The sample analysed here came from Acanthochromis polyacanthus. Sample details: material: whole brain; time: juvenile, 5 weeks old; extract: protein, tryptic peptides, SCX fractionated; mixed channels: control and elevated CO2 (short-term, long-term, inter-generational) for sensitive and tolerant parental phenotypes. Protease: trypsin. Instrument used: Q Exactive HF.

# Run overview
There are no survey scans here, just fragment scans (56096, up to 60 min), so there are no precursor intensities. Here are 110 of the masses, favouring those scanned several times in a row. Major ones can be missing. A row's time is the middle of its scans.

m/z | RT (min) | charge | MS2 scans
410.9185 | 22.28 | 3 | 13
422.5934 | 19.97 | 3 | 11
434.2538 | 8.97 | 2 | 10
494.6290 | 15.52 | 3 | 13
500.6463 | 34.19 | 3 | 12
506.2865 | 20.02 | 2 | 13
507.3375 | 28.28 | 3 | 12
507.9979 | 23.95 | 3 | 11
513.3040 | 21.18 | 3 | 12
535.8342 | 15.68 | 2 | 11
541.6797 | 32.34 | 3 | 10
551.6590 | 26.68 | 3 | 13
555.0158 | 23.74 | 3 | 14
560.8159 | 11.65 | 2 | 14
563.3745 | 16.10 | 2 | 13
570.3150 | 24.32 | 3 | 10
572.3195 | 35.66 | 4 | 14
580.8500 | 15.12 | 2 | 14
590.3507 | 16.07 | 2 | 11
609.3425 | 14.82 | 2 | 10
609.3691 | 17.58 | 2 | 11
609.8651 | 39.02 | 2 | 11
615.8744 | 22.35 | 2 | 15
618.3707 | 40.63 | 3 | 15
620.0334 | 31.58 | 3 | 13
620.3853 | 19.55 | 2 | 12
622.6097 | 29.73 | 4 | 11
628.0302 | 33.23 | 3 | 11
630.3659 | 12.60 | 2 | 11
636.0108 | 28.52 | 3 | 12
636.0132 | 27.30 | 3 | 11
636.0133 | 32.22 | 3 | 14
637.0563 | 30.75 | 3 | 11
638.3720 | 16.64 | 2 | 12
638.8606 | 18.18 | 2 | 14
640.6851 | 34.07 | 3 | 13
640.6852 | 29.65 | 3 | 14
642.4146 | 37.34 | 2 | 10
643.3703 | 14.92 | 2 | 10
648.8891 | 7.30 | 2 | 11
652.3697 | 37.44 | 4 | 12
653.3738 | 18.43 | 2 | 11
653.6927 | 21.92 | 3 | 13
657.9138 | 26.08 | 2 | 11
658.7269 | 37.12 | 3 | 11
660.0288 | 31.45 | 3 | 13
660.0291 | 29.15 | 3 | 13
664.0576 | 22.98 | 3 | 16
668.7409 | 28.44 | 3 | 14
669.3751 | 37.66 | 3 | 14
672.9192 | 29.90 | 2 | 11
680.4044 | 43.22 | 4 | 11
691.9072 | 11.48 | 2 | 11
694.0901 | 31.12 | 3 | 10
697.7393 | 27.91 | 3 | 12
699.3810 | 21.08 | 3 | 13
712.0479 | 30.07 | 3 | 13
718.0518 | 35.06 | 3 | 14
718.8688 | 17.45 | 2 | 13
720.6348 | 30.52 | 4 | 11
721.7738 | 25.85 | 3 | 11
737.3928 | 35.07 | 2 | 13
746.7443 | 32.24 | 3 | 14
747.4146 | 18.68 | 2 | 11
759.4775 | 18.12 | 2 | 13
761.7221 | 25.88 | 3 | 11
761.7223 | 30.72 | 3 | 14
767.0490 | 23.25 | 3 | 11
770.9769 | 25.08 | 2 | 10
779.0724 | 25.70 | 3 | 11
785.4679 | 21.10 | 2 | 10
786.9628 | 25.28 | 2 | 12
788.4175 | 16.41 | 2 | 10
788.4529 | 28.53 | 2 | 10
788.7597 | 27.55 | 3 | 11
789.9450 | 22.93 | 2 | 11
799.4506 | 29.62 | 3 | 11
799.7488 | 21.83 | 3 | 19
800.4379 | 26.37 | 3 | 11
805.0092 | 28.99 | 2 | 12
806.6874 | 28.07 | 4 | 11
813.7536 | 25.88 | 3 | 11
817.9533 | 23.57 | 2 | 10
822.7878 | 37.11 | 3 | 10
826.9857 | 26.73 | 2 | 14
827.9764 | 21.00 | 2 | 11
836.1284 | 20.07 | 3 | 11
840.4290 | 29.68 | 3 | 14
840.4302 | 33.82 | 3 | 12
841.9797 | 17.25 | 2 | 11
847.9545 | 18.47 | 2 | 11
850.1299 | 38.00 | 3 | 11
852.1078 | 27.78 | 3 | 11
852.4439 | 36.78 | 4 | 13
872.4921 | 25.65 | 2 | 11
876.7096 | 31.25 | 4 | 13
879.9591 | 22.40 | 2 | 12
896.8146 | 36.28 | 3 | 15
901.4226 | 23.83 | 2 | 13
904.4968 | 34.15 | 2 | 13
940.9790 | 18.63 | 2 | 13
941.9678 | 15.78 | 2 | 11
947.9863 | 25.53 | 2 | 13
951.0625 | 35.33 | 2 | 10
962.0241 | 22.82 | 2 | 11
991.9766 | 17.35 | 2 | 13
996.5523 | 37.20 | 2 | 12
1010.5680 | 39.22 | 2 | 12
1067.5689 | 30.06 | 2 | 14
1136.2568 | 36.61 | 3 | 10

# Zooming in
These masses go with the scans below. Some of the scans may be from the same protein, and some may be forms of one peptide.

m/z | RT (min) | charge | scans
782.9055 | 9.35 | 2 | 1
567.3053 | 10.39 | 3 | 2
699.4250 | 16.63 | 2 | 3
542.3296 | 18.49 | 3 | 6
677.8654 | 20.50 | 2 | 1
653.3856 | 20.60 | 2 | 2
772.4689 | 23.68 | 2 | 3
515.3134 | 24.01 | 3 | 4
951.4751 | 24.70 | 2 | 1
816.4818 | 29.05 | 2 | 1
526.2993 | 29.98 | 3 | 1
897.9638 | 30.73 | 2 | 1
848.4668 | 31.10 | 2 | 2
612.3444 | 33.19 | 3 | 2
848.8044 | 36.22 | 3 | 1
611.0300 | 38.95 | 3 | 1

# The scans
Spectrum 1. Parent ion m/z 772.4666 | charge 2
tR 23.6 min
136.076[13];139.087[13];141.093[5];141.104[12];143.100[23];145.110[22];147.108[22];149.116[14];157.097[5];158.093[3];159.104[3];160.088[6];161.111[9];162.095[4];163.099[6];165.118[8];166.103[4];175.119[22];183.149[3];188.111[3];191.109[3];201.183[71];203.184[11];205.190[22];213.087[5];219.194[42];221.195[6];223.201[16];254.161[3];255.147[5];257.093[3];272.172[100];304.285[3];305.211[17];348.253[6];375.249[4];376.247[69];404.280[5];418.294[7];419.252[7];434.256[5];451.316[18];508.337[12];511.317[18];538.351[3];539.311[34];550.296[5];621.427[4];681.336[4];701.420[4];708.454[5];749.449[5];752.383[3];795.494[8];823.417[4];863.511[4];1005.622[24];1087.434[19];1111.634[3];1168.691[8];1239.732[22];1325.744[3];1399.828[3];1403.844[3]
Potential peptides:
1. [iTRAQ8plex]-AYPLSSLGK[iTRAQ8plex] | 99%
Fragment matches: 136.076 (Imm-Y) | 305.211 (cleaved tag) | 348.253 (a1) | 376.247 (b1) | 451.316 (y1) | 508.337 (y2) | 511.317 (a2) | 539.311 (b2) | 621.427 (y3) | 708.454 (y4) | 749.449 (b4) | 795.494 (y5) | 1005.622 (y7) | 1168.691 (y8)

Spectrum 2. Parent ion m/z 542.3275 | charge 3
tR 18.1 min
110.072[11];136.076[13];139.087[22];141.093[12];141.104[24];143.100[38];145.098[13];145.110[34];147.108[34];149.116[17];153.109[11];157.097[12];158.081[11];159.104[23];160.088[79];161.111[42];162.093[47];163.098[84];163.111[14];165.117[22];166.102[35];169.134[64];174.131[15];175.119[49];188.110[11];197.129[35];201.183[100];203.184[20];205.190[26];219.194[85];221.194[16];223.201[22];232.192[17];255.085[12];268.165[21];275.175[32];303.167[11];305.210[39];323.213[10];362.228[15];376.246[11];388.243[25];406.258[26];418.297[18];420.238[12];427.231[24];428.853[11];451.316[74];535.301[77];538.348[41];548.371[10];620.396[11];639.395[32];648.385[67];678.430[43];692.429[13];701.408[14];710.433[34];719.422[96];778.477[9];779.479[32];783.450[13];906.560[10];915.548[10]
Potential peptides:
1. [iTRAQ8plex]-TEIAPVATSK[iTRAQ8plex] | 99%
Fragment matches: 268.165 (int. APV) | 305.210 (cleaved tag) | 406.258 (b1) | 451.316 (y1) | 535.301 (b2) | 538.348 (y2) | 620.396 (a3) | 639.395 (y3) | 648.385 (b3) | 692.429 (y4-H2O) | 701.408 (b4-H2O) | 710.433 (y4) | 719.422 (b4) | 906.560 (y6) | 915.548 (b6)

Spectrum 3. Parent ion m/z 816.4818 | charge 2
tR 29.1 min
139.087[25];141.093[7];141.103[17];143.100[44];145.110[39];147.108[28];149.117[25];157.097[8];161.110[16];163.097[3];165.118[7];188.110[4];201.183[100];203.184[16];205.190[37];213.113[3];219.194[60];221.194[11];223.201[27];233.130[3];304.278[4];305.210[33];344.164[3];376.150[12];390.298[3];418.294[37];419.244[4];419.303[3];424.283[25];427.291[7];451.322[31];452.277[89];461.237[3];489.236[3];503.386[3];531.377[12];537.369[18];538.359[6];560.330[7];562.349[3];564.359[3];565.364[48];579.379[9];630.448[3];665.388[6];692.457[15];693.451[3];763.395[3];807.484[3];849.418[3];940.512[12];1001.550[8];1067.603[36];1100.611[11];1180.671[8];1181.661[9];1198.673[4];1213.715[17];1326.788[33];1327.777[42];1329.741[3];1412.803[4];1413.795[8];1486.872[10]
Potential peptides:
1. [iTRAQ8plex]-FLPYDIQK[iTRAQ8plex] | 99%
Fragment matches: 305.210 (cleaved tag) | 376.150 (int. PYD) | 424.283 (a1) | 451.322 (y1) | 452.277 (b1) | 489.236 (int. LPYD) | 537.369 (a2) | 562.349 (y2-NH3) | 565.364 (b2) | 579.379 (y2) | 692.457 (y3) | 807.484 (y4) | 940.512 (b5) | 1067.603 (y6) | 1180.671 (y7) | 1181.661 (b7)

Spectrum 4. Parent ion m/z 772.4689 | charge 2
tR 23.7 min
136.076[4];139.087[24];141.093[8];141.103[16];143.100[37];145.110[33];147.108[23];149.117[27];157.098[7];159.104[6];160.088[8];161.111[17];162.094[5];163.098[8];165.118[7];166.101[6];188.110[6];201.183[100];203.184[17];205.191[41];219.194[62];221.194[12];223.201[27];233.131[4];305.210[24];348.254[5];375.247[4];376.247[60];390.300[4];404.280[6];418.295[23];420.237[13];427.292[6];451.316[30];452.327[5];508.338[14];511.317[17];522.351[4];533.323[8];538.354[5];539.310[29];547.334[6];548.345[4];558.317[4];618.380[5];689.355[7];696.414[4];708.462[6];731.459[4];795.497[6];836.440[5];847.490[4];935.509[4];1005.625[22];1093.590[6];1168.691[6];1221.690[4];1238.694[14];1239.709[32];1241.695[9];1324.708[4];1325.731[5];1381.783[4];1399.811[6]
Same precursor as scan 1 and at about the same time. The peaks in common include scan 1's b1, b2, y1, y2, y4, y5, y7 and y8.
Potential peptides:
1. [iTRAQ8plex]-AYPLSSLGK[iTRAQ8plex] | 99%
Fragment matches: 136.076 (Imm-Y) | 305.210 (cleaved tag) | 348.254 (a1) | 376.247 (b1) | 451.316 (y1) | 508.338 (y2) | 511.317 (a2) | 539.310 (b2) | 708.462 (y4) | 795.497 (y5) | 1005.625 (y7) | 1168.691 (y8)

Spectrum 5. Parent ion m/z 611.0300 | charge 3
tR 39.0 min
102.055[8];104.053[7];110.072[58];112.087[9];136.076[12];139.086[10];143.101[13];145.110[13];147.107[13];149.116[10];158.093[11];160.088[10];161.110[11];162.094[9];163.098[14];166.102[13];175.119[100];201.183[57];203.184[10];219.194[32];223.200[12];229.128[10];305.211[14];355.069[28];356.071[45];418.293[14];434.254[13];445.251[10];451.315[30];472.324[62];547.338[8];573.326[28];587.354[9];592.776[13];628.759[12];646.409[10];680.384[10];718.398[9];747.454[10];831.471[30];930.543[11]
Potential peptides:
1. [iTRAQ8plex]-ERPLTVIMDLIAR | 99%
Fragment matches: 102.055 (Imm-E) | 104.053 (Imm-M) | 112.087 (Imm-R-NH3) | 158.093 (y1-NH3) | 175.119 (y1) | 229.128 (y2-NH3) | 305.211 (cleaved tag) | 434.254 (b1) | 472.324 (y4) | 573.326 (b2-NH3) | 587.354 (y5) | 680.384 (b9++) | 718.398 (y6) | 831.471 (y7) | 930.543 (y8)

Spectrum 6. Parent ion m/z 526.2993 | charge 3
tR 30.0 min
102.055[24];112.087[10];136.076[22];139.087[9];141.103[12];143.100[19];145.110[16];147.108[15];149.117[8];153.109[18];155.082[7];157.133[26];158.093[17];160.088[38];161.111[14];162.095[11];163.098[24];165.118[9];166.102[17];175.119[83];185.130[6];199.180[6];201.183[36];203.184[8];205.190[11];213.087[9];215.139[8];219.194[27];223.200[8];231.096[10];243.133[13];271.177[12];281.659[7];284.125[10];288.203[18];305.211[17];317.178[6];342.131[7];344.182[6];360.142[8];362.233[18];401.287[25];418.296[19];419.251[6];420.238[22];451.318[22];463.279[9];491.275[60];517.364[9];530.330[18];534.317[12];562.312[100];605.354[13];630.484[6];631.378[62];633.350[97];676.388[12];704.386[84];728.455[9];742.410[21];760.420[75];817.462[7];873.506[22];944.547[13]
Potential peptides:
1. [iTRAQ8plex]-GEAAAIETELLR | 99%
Fragment matches: 102.055 (Imm-E) | 112.087 (Imm-R-NH3) | 157.133 (int. AI-CO) | 158.093 (y1-NH3) | 175.119 (y1) | 185.130 (int. AI) | 213.087 (int. ET-H2O) | 215.139 (int. IE-CO) | 231.096 (int. ET) | 243.133 (int. IE) | 271.177 (y2-NH3) | 288.203 (y2) | 305.211 (cleaved tag) | 342.131 (int. ETE-H2O) | 344.182 (int. IET) | 360.142 (int. ETE) | 362.233 (b1) | 401.287 (y3) | 463.279 (a2) | 491.275 (b2) | 530.330 (y4) | 534.317 (a3) | 562.312 (b3) | 605.354 (a4) | 631.378 (y5) | 633.350 (b4) | 676.388 (a5) | 704.386 (b5) | 742.410 (y6-H2O) | 760.420 (y6) | 817.462 (b6) | 873.506 (y7) | 944.547 (y8)

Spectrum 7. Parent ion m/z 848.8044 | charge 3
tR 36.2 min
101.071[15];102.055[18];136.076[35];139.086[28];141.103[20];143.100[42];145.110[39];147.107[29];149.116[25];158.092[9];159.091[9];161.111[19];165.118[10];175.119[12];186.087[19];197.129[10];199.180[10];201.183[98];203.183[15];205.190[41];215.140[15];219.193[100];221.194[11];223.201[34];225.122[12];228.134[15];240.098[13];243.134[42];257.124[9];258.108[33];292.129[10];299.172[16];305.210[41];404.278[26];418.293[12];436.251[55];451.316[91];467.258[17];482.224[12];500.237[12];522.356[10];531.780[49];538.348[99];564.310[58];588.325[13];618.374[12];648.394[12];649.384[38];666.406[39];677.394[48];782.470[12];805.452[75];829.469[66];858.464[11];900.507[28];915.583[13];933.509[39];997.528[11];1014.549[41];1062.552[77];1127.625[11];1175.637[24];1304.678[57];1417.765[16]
Potential peptides:
1. [iTRAQ8plex]-MQLQQELELLNAYQSK[iTRAQ8plex] | 99%
Fragment matches: 101.071 (Imm-Q) | 102.055 (Imm-E) | 136.076 (Imm-Y) | 158.092 (int. NA-CO) | 186.087 (int. NA) | 215.140 (int. EL-CO) | 225.122 (int. EL-H2O) | 228.134 (int. LN) | 240.098 (int. QE-H2O) | 243.134 (int. EL) | 257.124 (int. QQ) | 258.108 (int. QE) | 292.129 (int. YQ) | 299.172 (int. LNA) | 305.210 (cleaved tag) | 436.251 (b1) | 451.316 (y1) | 500.237 (int. QELE) | 538.348 (y2) | 564.310 (b2) | 648.394 (y3-H2O) | 649.384 (y3-NH3) | 666.406 (y3) | 677.394 (b3) | 805.452 (b4) | 829.469 (y4) | 900.507 (y5) | 933.509 (b5) | 997.528 (y6-NH3) | 1014.549 (y6) | 1062.552 (b6) | 1127.625 (y7) | 1175.637 (b7) | 1304.678 (b8) | 1417.765 (b9)

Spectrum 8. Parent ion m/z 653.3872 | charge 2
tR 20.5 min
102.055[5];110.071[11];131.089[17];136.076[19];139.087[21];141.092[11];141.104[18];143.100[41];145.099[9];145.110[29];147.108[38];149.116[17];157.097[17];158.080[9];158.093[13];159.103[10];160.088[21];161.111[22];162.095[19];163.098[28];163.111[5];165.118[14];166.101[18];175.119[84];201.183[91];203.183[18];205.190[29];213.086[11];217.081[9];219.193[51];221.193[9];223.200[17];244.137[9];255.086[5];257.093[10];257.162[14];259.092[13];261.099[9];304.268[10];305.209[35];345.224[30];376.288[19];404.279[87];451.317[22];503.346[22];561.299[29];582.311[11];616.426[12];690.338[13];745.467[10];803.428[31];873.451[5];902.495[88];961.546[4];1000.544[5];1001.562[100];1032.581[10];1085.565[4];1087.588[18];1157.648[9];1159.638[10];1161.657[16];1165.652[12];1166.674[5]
Potential peptides:
1. [iTRAQ8plex]-VVLESEAVR | 99%
Fragment matches: 102.055 (Imm-E) | 158.093 (y1-NH3) | 175.119 (y1) | 257.162 (y2-NH3) | 305.209 (cleaved tag) | 345.224 (y3) | 376.288 (a1) | 404.279 (b1) | 503.346 (b2) | 561.299 (y5) | 616.426 (b3) | 690.338 (y6) | 745.467 (b4) | 803.428 (y7) | 902.495 (y8) | 961.546 (b6) | 1032.581 (b7)

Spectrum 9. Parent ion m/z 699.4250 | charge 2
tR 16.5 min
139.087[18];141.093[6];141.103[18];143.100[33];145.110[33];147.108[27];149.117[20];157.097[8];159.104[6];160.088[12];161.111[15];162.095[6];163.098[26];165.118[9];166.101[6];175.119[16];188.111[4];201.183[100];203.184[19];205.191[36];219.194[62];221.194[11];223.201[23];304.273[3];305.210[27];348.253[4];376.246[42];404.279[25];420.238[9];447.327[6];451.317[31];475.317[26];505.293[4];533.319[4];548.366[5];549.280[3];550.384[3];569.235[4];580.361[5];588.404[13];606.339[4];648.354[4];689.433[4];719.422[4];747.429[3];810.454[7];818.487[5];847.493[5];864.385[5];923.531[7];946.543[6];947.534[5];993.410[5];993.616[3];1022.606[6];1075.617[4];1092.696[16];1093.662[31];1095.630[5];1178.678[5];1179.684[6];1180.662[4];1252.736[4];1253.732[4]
Potential peptides:
1. [iTRAQ8plex]-AVLTEEK[iTRAQ8plex] | 98%
Fragment matches: 305.210 (cleaved tag) | 348.253 (a1) | 376.246 (b1) | 447.327 (a2) | 451.317 (y1) | 475.317 (b2) | 580.361 (y2) | 588.404 (b3) | 810.454 (y4) | 818.487 (b5) | 923.531 (y5) | 947.534 (b6) | 1022.606 (y6)

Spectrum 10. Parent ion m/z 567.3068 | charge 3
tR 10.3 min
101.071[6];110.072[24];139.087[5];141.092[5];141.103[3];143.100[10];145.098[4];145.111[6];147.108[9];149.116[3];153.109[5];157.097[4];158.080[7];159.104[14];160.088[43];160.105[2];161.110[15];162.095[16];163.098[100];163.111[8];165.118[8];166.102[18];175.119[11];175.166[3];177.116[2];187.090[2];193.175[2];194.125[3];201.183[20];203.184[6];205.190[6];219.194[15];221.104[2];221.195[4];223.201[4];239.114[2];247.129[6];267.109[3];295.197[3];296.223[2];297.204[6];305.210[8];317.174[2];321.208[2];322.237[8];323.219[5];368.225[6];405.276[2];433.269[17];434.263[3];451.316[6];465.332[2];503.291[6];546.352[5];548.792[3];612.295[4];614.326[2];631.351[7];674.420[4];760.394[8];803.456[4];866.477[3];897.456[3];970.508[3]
Potential peptides:
1. [iTRAQ8plex]-QIQEHEQGSALR | 99%
Fragment matches: 101.071 (Imm-Q) | 110.072 (Imm-H) | 175.119 (y1) | 405.276 (a1) | 433.269 (b1) | 503.291 (y5) | 546.352 (b2) | 614.326 (y6-NH3) | 631.351 (y6) | 674.420 (b3) | 760.394 (y7) | 803.456 (b4) | 897.456 (y8)

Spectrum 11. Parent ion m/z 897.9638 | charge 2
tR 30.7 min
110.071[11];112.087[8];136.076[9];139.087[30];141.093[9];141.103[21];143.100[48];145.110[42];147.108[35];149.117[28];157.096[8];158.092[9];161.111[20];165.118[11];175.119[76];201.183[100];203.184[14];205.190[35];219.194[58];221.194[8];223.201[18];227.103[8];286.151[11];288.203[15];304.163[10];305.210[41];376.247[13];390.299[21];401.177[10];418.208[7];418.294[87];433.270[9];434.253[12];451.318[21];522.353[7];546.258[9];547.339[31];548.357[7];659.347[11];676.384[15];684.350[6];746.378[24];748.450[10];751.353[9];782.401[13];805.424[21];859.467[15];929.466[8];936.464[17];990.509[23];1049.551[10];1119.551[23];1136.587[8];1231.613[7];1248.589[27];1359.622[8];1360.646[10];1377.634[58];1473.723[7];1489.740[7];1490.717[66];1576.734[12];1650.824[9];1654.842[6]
Potential peptides:
1. [iTRAQ8plex]-IEEEMLSLQNER | 99%
Fragment matches: 112.087 (Imm-R-NH3) | 158.092 (y1-NH3) | 175.119 (y1) | 286.151 (y2-H2O) | 304.163 (y2) | 390.299 (a1) | 401.177 (y3-NH3) | 418.208 (y3) | 418.294 (b1) | 546.258 (y4) | 547.339 (b2) | 659.347 (y5) | 676.384 (b3) | 746.378 (y6) | 805.424 (b4) | 859.467 (y7) | 936.464 (b5) | 990.509 (y8) | 1049.551 (b6) | 1119.551 (y9) | 1136.587 (b7) | 1248.589 (y10) | 1359.622 (y11-H2O) | 1377.634 (y11)

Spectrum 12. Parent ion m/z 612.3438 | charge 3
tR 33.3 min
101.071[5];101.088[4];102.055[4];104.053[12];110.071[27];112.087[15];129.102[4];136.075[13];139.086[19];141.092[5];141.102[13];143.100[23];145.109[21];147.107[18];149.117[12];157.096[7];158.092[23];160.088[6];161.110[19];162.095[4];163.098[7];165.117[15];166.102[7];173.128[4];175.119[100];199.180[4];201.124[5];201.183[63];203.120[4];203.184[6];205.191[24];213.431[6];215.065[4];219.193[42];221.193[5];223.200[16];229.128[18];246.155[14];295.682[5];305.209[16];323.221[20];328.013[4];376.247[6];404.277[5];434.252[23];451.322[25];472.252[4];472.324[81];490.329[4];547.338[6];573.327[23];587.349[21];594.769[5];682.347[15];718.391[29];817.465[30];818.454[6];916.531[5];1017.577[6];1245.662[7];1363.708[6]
Potential peptides:
1. [iTRAQ8plex]-ERPMTVVMDLIAR | 99%
Fragment matches: 102.055 (Imm-E) | 104.053 (Imm-M) | 112.087 (Imm-R-NH3) | 158.092 (y1-NH3) | 173.128 (int. TV-CO) | 175.119 (y1) | 201.124 (int. TV) | 229.128 (y2-NH3) | 246.155 (y2) | 295.682 (b2++) | 434.252 (b1) | 472.324 (y4) | 573.327 (b2-NH3) | 587.349 (y5) | 682.347 (b9++) | 718.391 (y6) | 817.465 (y7) | 818.454 (b4) | 916.531 (y8) | 1017.577 (y9) | 1245.662 (y11) | 1363.708 (b9)

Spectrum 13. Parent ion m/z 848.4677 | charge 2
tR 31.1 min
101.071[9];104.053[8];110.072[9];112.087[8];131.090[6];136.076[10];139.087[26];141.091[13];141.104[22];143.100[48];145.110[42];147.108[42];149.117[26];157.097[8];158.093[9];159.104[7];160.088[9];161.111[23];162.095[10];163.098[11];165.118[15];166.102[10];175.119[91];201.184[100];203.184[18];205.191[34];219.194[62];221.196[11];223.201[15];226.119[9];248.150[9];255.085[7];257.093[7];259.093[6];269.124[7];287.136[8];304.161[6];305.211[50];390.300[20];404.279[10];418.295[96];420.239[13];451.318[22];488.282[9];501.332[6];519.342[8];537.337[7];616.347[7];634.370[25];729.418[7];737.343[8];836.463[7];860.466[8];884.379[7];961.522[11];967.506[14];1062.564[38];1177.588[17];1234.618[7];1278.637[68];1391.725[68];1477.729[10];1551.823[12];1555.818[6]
Potential peptides:
1. [iTRAQ8plex]-ITDTTMLQAIER | 99%
Fragment matches: 101.071 (Imm-Q) | 104.053 (Imm-M) | 112.087 (Imm-R-NH3) | 158.093 (y1-NH3) | 175.119 (y1) | 287.136 (y2-NH3) | 304.161 (y2) | 305.211 (cleaved tag) | 390.300 (a1) | 418.295 (b1) | 488.282 (y4) | 501.332 (b2-H2O) | 519.342 (b2) | 616.347 (y5) | 634.370 (b3) | 729.418 (y6) | 836.463 (b5) | 860.466 (y7) | 961.522 (y8) | 967.506 (b6) | 1062.564 (y9) | 1177.588 (y10) | 1278.637 (y11)

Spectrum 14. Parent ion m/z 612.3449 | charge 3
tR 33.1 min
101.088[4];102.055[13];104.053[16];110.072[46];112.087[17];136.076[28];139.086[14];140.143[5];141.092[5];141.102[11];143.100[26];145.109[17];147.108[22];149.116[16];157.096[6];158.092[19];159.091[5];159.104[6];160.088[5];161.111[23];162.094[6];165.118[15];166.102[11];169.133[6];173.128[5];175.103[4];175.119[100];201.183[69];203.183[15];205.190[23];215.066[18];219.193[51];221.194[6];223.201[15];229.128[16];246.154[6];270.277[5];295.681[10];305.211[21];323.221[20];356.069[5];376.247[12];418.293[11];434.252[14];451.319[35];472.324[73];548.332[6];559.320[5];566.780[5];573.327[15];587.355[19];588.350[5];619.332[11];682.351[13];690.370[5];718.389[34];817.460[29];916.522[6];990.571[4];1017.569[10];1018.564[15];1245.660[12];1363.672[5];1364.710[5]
The same precursor as scan 12 and at about the same time. Shared peaks include scan 12's y2, y4, y5, y6, y7, y8, y9 and y11.
Potential peptides:
1. [iTRAQ8plex]-ERPMTVVMDLIAR | 99%
Fragment matches: 102.055 (Imm-E) | 104.053 (Imm-M) | 112.087 (Imm-R-NH3) | 158.092 (y1-NH3) | 175.119 (y1) | 229.128 (y2-NH3) | 246.154 (y2) | 295.681 (b2++) | 305.211 (cleaved tag) | 434.252 (b1) | 472.324 (y4) | 559.320 (b7++) | 573.327 (b2-NH3) | 587.355 (y5) | 682.351 (b9++) | 718.389 (y6) | 817.460 (y7) | 916.522 (y8) | 990.571 (a6) | 1017.569 (y9) | 1018.564 (b6) | 1245.660 (y11)

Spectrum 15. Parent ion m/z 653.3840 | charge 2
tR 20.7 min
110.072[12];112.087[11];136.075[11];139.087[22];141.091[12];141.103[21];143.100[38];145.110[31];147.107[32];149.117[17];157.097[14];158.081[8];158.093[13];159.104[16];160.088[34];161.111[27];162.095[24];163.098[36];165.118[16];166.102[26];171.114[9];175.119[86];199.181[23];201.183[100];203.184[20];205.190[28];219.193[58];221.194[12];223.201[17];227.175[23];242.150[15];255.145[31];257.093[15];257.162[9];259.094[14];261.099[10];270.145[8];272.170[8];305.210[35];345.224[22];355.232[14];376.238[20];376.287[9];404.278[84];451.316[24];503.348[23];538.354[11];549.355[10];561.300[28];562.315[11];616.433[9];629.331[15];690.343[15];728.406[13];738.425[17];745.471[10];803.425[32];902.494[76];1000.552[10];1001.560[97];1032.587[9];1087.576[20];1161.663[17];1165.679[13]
The same precursor as scan 8 and at about the same time. Recurring here: scan 8's b4, b7, y1, y3, y5, y6, y7 and y8.
Potential peptides:
1. [iTRAQ8plex]-VVLESEAVR | 99%
Fragment matches: 112.087 (Imm-R-NH3) | 158.093 (y1-NH3) | 175.119 (y1) | 257.162 (y2-NH3) | 305.210 (cleaved tag) | 345.224 (y3) | 376.287 (a1) | 404.278 (b1) | 503.348 (b2) | 561.300 (y5) | 616.433 (b3) | 690.343 (y6) | 745.471 (b4) | 803.425 (y7) | 902.494 (y8) | 1032.587 (b7)

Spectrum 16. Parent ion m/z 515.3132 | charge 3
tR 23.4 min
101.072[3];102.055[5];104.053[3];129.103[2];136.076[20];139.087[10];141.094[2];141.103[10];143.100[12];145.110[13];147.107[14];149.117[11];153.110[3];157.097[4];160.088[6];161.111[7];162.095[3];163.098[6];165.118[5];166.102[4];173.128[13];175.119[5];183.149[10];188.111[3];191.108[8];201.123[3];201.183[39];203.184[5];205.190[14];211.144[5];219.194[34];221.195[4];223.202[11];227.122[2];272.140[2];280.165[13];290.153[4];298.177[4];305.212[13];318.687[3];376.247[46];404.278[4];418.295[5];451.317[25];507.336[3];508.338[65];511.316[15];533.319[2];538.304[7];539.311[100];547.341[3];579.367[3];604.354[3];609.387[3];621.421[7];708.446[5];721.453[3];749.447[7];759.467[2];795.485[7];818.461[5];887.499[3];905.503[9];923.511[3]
The same neutral mass as scan 1, in a different charge state and at about the same time. The peaks in common include scan 1's b1, b2, b4, y1, y2, y3 and y5.
Potential peptides:
1. [iTRAQ8plex]-AYPLSSLGK[iTRAQ8plex] | 99%
Fragment matches: 136.076 (Imm-Y) | 173.128 (int. LS-CO) | 183.149 (int. PL-CO) | 201.123 (int. LS) | 211.144 (int. PL) | 280.165 (int. PLS-H2O) | 298.177 (int. PLS) | 305.212 (cleaved tag) | 376.247 (b1) | 451.317 (y1) | 508.338 (y2) | 511.316 (a2) | 539.311 (b2) | 621.421 (y3) | 721.453 (a4) | 749.447 (b4) | 795.485 (y5) | 818.461 (b5-H2O) | 905.503 (b6-H2O) | 923.511 (b6)

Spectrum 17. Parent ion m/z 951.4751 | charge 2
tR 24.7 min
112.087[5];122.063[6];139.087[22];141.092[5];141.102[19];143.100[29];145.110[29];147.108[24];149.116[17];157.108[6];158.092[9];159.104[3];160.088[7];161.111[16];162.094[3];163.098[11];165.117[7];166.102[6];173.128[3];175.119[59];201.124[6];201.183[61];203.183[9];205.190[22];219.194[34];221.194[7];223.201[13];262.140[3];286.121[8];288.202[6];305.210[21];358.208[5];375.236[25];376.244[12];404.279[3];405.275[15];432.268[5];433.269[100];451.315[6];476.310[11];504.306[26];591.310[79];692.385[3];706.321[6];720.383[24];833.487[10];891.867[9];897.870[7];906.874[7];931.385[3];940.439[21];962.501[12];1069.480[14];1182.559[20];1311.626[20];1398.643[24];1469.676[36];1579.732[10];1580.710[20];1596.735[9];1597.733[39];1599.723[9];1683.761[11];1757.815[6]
Potential peptides:
1. [iTRAQ8plex]-QASEIESFDSESLR | 99%
Fragment matches: 112.087 (Imm-R-NH3) | 157.108 (y1-H2O) | 158.092 (y1-NH3) | 173.128 (int. SL-CO) | 175.119 (y1) | 201.124 (int. SL) | 288.202 (y2) | 305.210 (cleaved tag) | 358.208 (y3-NH3) | 375.236 (y3) | 405.275 (a1) | 433.269 (b1) | 476.310 (a2) | 504.306 (b2) | 591.310 (y5) | 692.385 (a4) | 720.383 (b4) | 940.439 (y8) | 962.501 (b6) | 1069.480 (y9) | 1182.559 (y10) | 1311.626 (b9) | 1398.643 (b10) | 1469.676 (y13) | 1596.735 (b12-H2O) | 1597.733 (b12-NH3)

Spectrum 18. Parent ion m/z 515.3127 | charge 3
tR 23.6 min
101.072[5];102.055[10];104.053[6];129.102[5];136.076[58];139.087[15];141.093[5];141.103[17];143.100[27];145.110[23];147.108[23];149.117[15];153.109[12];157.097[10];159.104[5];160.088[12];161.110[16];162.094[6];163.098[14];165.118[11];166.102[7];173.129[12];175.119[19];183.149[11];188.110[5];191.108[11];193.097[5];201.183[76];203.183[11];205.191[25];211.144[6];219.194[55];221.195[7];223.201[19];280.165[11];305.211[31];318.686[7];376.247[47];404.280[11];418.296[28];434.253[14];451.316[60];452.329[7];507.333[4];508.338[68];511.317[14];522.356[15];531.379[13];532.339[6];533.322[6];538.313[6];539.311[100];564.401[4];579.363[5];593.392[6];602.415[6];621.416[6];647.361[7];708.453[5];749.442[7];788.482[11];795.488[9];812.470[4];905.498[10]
Same precursor as scan 16 and at about the same time. Shared peaks include that scan's b1, b2, b4, y1, y2, y3 and y5.
Potential peptides:
1. [iTRAQ8plex]-AYPLSSLGK[iTRAQ8plex] | 99%
Fragment matches: 136.076 (Imm-Y) | 305.211 (cleaved tag) | 376.247 (b1) | 451.316 (y1) | 508.338 (y2) | 511.317 (a2) | 539.311 (b2) | 621.416 (y3) | 708.453 (y4) | 749.442 (b4) | 795.488 (y5) | 905.498 (b6-H2O)

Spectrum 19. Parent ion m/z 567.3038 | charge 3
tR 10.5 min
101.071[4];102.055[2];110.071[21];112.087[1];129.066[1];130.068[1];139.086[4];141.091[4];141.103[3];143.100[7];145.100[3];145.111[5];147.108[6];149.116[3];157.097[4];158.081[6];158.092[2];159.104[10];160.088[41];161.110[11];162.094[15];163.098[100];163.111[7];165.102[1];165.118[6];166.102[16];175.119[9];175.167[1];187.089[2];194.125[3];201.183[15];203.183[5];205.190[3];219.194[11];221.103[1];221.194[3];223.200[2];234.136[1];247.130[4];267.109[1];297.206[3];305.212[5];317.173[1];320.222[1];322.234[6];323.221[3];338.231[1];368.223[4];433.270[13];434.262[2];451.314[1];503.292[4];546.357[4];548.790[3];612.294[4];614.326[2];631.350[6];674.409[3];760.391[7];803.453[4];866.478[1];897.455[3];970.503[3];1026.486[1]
The same precursor as scan 10 and at about the same time. Recurring here: that scan's b2, b3, b4, y1, y5, y6, y7 and y8.
Potential peptides:
1. [iTRAQ8plex]-QIQEHEQGSALR | 99%
Fragment matches: 101.071 (Imm-Q) | 102.055 (Imm-E) | 110.071 (Imm-H) | 112.087 (Imm-R-NH3) | 158.092 (y1-NH3) | 175.119 (y1) | 305.212 (cleaved tag) | 433.270 (b1) | 503.292 (y5) | 546.357 (b2) | 614.326 (y6-NH3) | 631.350 (y6) | 674.409 (b3) | 760.391 (y7) | 803.453 (b4) | 897.455 (y8) | 1026.486 (y9)

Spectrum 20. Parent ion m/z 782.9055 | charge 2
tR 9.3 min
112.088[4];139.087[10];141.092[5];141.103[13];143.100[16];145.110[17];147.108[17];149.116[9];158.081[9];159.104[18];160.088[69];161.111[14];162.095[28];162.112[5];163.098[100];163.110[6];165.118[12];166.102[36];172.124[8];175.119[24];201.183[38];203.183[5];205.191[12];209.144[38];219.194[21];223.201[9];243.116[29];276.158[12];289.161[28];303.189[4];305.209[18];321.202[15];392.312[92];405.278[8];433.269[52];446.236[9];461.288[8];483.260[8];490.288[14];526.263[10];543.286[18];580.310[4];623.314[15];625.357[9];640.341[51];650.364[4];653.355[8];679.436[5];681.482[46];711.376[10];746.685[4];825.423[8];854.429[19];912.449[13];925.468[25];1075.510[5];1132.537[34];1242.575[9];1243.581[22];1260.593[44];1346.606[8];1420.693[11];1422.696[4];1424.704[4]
Potential peptides:
1. [iTRAQ8plex]-QGYSNAPPPSSR | 99%
Fragment matches: 112.088 (Imm-R-NH3) | 175.119 (y1) | 405.278 (a1) | 433.269 (b1) | 446.236 (y4) | 490.288 (b2) | 526.263 (y5-NH3) | 543.286 (y5) | 623.314 (y6-NH3) | 625.357 (a3) | 640.341 (y6) | 653.355 (b3) | 711.376 (y7) | 825.423 (y8) | 854.429 (b5) | 912.449 (y9) | 925.468 (b6) | 1075.510 (y10) | 1132.537 (y11)

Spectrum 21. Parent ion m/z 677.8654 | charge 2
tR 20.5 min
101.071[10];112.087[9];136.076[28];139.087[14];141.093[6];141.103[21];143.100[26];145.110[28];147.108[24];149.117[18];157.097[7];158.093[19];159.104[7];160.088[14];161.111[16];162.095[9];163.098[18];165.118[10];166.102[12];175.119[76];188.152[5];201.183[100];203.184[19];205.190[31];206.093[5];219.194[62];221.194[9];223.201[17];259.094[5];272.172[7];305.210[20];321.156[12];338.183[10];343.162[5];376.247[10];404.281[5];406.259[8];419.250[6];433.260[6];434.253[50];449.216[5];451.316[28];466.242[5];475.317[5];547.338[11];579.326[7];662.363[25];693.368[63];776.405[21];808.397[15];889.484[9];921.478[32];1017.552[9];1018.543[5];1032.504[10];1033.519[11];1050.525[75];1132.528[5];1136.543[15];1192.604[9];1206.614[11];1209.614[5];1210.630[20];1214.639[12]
Potential peptides:
1. [iTRAQ8plex]-ELDNLQYR | 99%
Fragment matches: 101.071 (Imm-Q) | 112.087 (Imm-R-NH3) | 136.076 (Imm-Y) | 158.093 (y1-NH3) | 175.119 (y1) | 305.210 (cleaved tag) | 321.156 (y2-NH3) | 338.183 (y2) | 343.162 (int. LDN) | 406.259 (a1) | 434.253 (b1) | 449.216 (y3-NH3) | 466.242 (y3) | 547.338 (b2) | 579.326 (y4) | 662.363 (b3) | 693.368 (y5) | 776.405 (b4) | 808.397 (y6) | 889.484 (b5) | 921.478 (y7) | 1017.552 (b6)

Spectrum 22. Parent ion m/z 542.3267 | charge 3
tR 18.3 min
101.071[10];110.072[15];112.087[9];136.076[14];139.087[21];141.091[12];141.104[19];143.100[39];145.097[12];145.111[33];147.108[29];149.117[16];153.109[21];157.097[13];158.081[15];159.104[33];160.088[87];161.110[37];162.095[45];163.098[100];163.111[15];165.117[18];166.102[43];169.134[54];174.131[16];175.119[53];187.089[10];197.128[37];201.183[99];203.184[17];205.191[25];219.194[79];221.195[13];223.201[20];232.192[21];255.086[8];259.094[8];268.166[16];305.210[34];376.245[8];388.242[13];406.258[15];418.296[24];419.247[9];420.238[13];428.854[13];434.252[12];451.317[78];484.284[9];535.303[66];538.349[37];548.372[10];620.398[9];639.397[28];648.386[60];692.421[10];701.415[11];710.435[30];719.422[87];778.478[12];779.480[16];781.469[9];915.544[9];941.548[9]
Same precursor as scan 2 and at about the same time. Shared peaks include scan 2's b2, b3, b4, b6, y1, y2, y3 and y4.
Potential peptides:
1. [iTRAQ8plex]-TEIAPVATSK[iTRAQ8plex] | 99%
Fragment matches: 268.166 (int. APV) | 305.210 (cleaved tag) | 406.258 (b1) | 451.317 (y1) | 535.303 (b2) | 538.349 (y2) | 639.397 (y3) | 648.386 (b3) | 692.421 (y4-H2O) | 701.415 (b4-H2O) | 710.435 (y4) | 719.422 (b4) | 915.544 (b6)

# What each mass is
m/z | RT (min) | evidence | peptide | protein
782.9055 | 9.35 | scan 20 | [iTRAQ8plex]-QGYSNAPPPSSR | non-specific serine/threonine protein kinase (A0A3Q1GVM7)
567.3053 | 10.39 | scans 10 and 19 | [iTRAQ8plex]-QIQEHEQGSALR | non-specific serine/threonine protein kinase (A0A3Q1GVM7)
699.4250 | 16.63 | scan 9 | [iTRAQ8plex]-AVLTEEK[iTRAQ8plex] | non-specific serine/threonine protein kinase (A0A3Q1GVM7)
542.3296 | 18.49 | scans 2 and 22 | [iTRAQ8plex]-TEIAPVATSK[iTRAQ8plex] | Coatomer subunit gamma (A0A3Q1FS23)
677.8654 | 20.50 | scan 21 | [iTRAQ8plex]-ELDNLQYR | non-specific serine/threonine protein kinase (A0A3Q1GVM7)
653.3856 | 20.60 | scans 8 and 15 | [iTRAQ8plex]-VVLESEAVR | Coatomer subunit gamma (A0A3Q1FS23)
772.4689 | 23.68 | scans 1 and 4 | [iTRAQ8plex]-AYPLSSLGK[iTRAQ8plex] | ApoA-I-binding protein 2 (A0A3Q1EF69)
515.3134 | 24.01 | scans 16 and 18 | [iTRAQ8plex]-AYPLSSLGK[iTRAQ8plex] | ApoA-I-binding protein 2 (A0A3Q1EF69)
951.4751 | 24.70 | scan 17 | [iTRAQ8plex]-QASEIESFDSESLR | non-specific serine/threonine protein kinase (A0A3Q1GVM7)
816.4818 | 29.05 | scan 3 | [iTRAQ8plex]-FLPYDIQK[iTRAQ8plex] | ApoA-I-binding protein 2 (A0A3Q1EF69)
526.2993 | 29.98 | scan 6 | [iTRAQ8plex]-GEAAAIETELLR | ApoA-I-binding protein 2 (A0A3Q1EF69)
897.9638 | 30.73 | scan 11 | [iTRAQ8plex]-IEEEMLSLQNER | non-specific serine/threonine protein kinase (A0A3Q1GVM7)
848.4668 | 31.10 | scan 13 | [iTRAQ8plex]-ITDTTMLQAIER | Coatomer subunit gamma (A0A3Q1FS23)
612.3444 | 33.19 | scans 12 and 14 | [iTRAQ8plex]-ERPMTVVMDLIAR | non-specific serine/threonine protein kinase (A0A3Q1GVM7)
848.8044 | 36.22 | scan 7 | [iTRAQ8plex]-MQLQQELELLNAYQSK[iTRAQ8plex] | non-specific serine/threonine protein kinase (A0A3Q1GVM7)
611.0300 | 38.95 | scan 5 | [iTRAQ8plex]-ERPLTVIMDLIAR | a variant or close relative of non-specific serine/threonine protein kinase (A0A3Q1GVM7)

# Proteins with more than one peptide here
- Scans 1, 3, 4, 6, 16 and 18: 3 peptides of ApoA-I-binding protein 2 (A0A3Q1EF69). These scans cover residues 25-36, 60-68 and 224-231 of its 249 residues.
- Scans 2, 8, 13, 15 and 22: 3 peptides of Coatomer subunit gamma (A0A3Q1FS23). These scans cover residues 131-142, 480-488 and 591-600 of its 873 residues.
- Scans 5, 7, 9, 10, 11, 12, 14, 17, 19, 20 and 21: 9 peptides of non-specific serine/threonine protein kinase (A0A3Q1GVM7) or of its close relatives.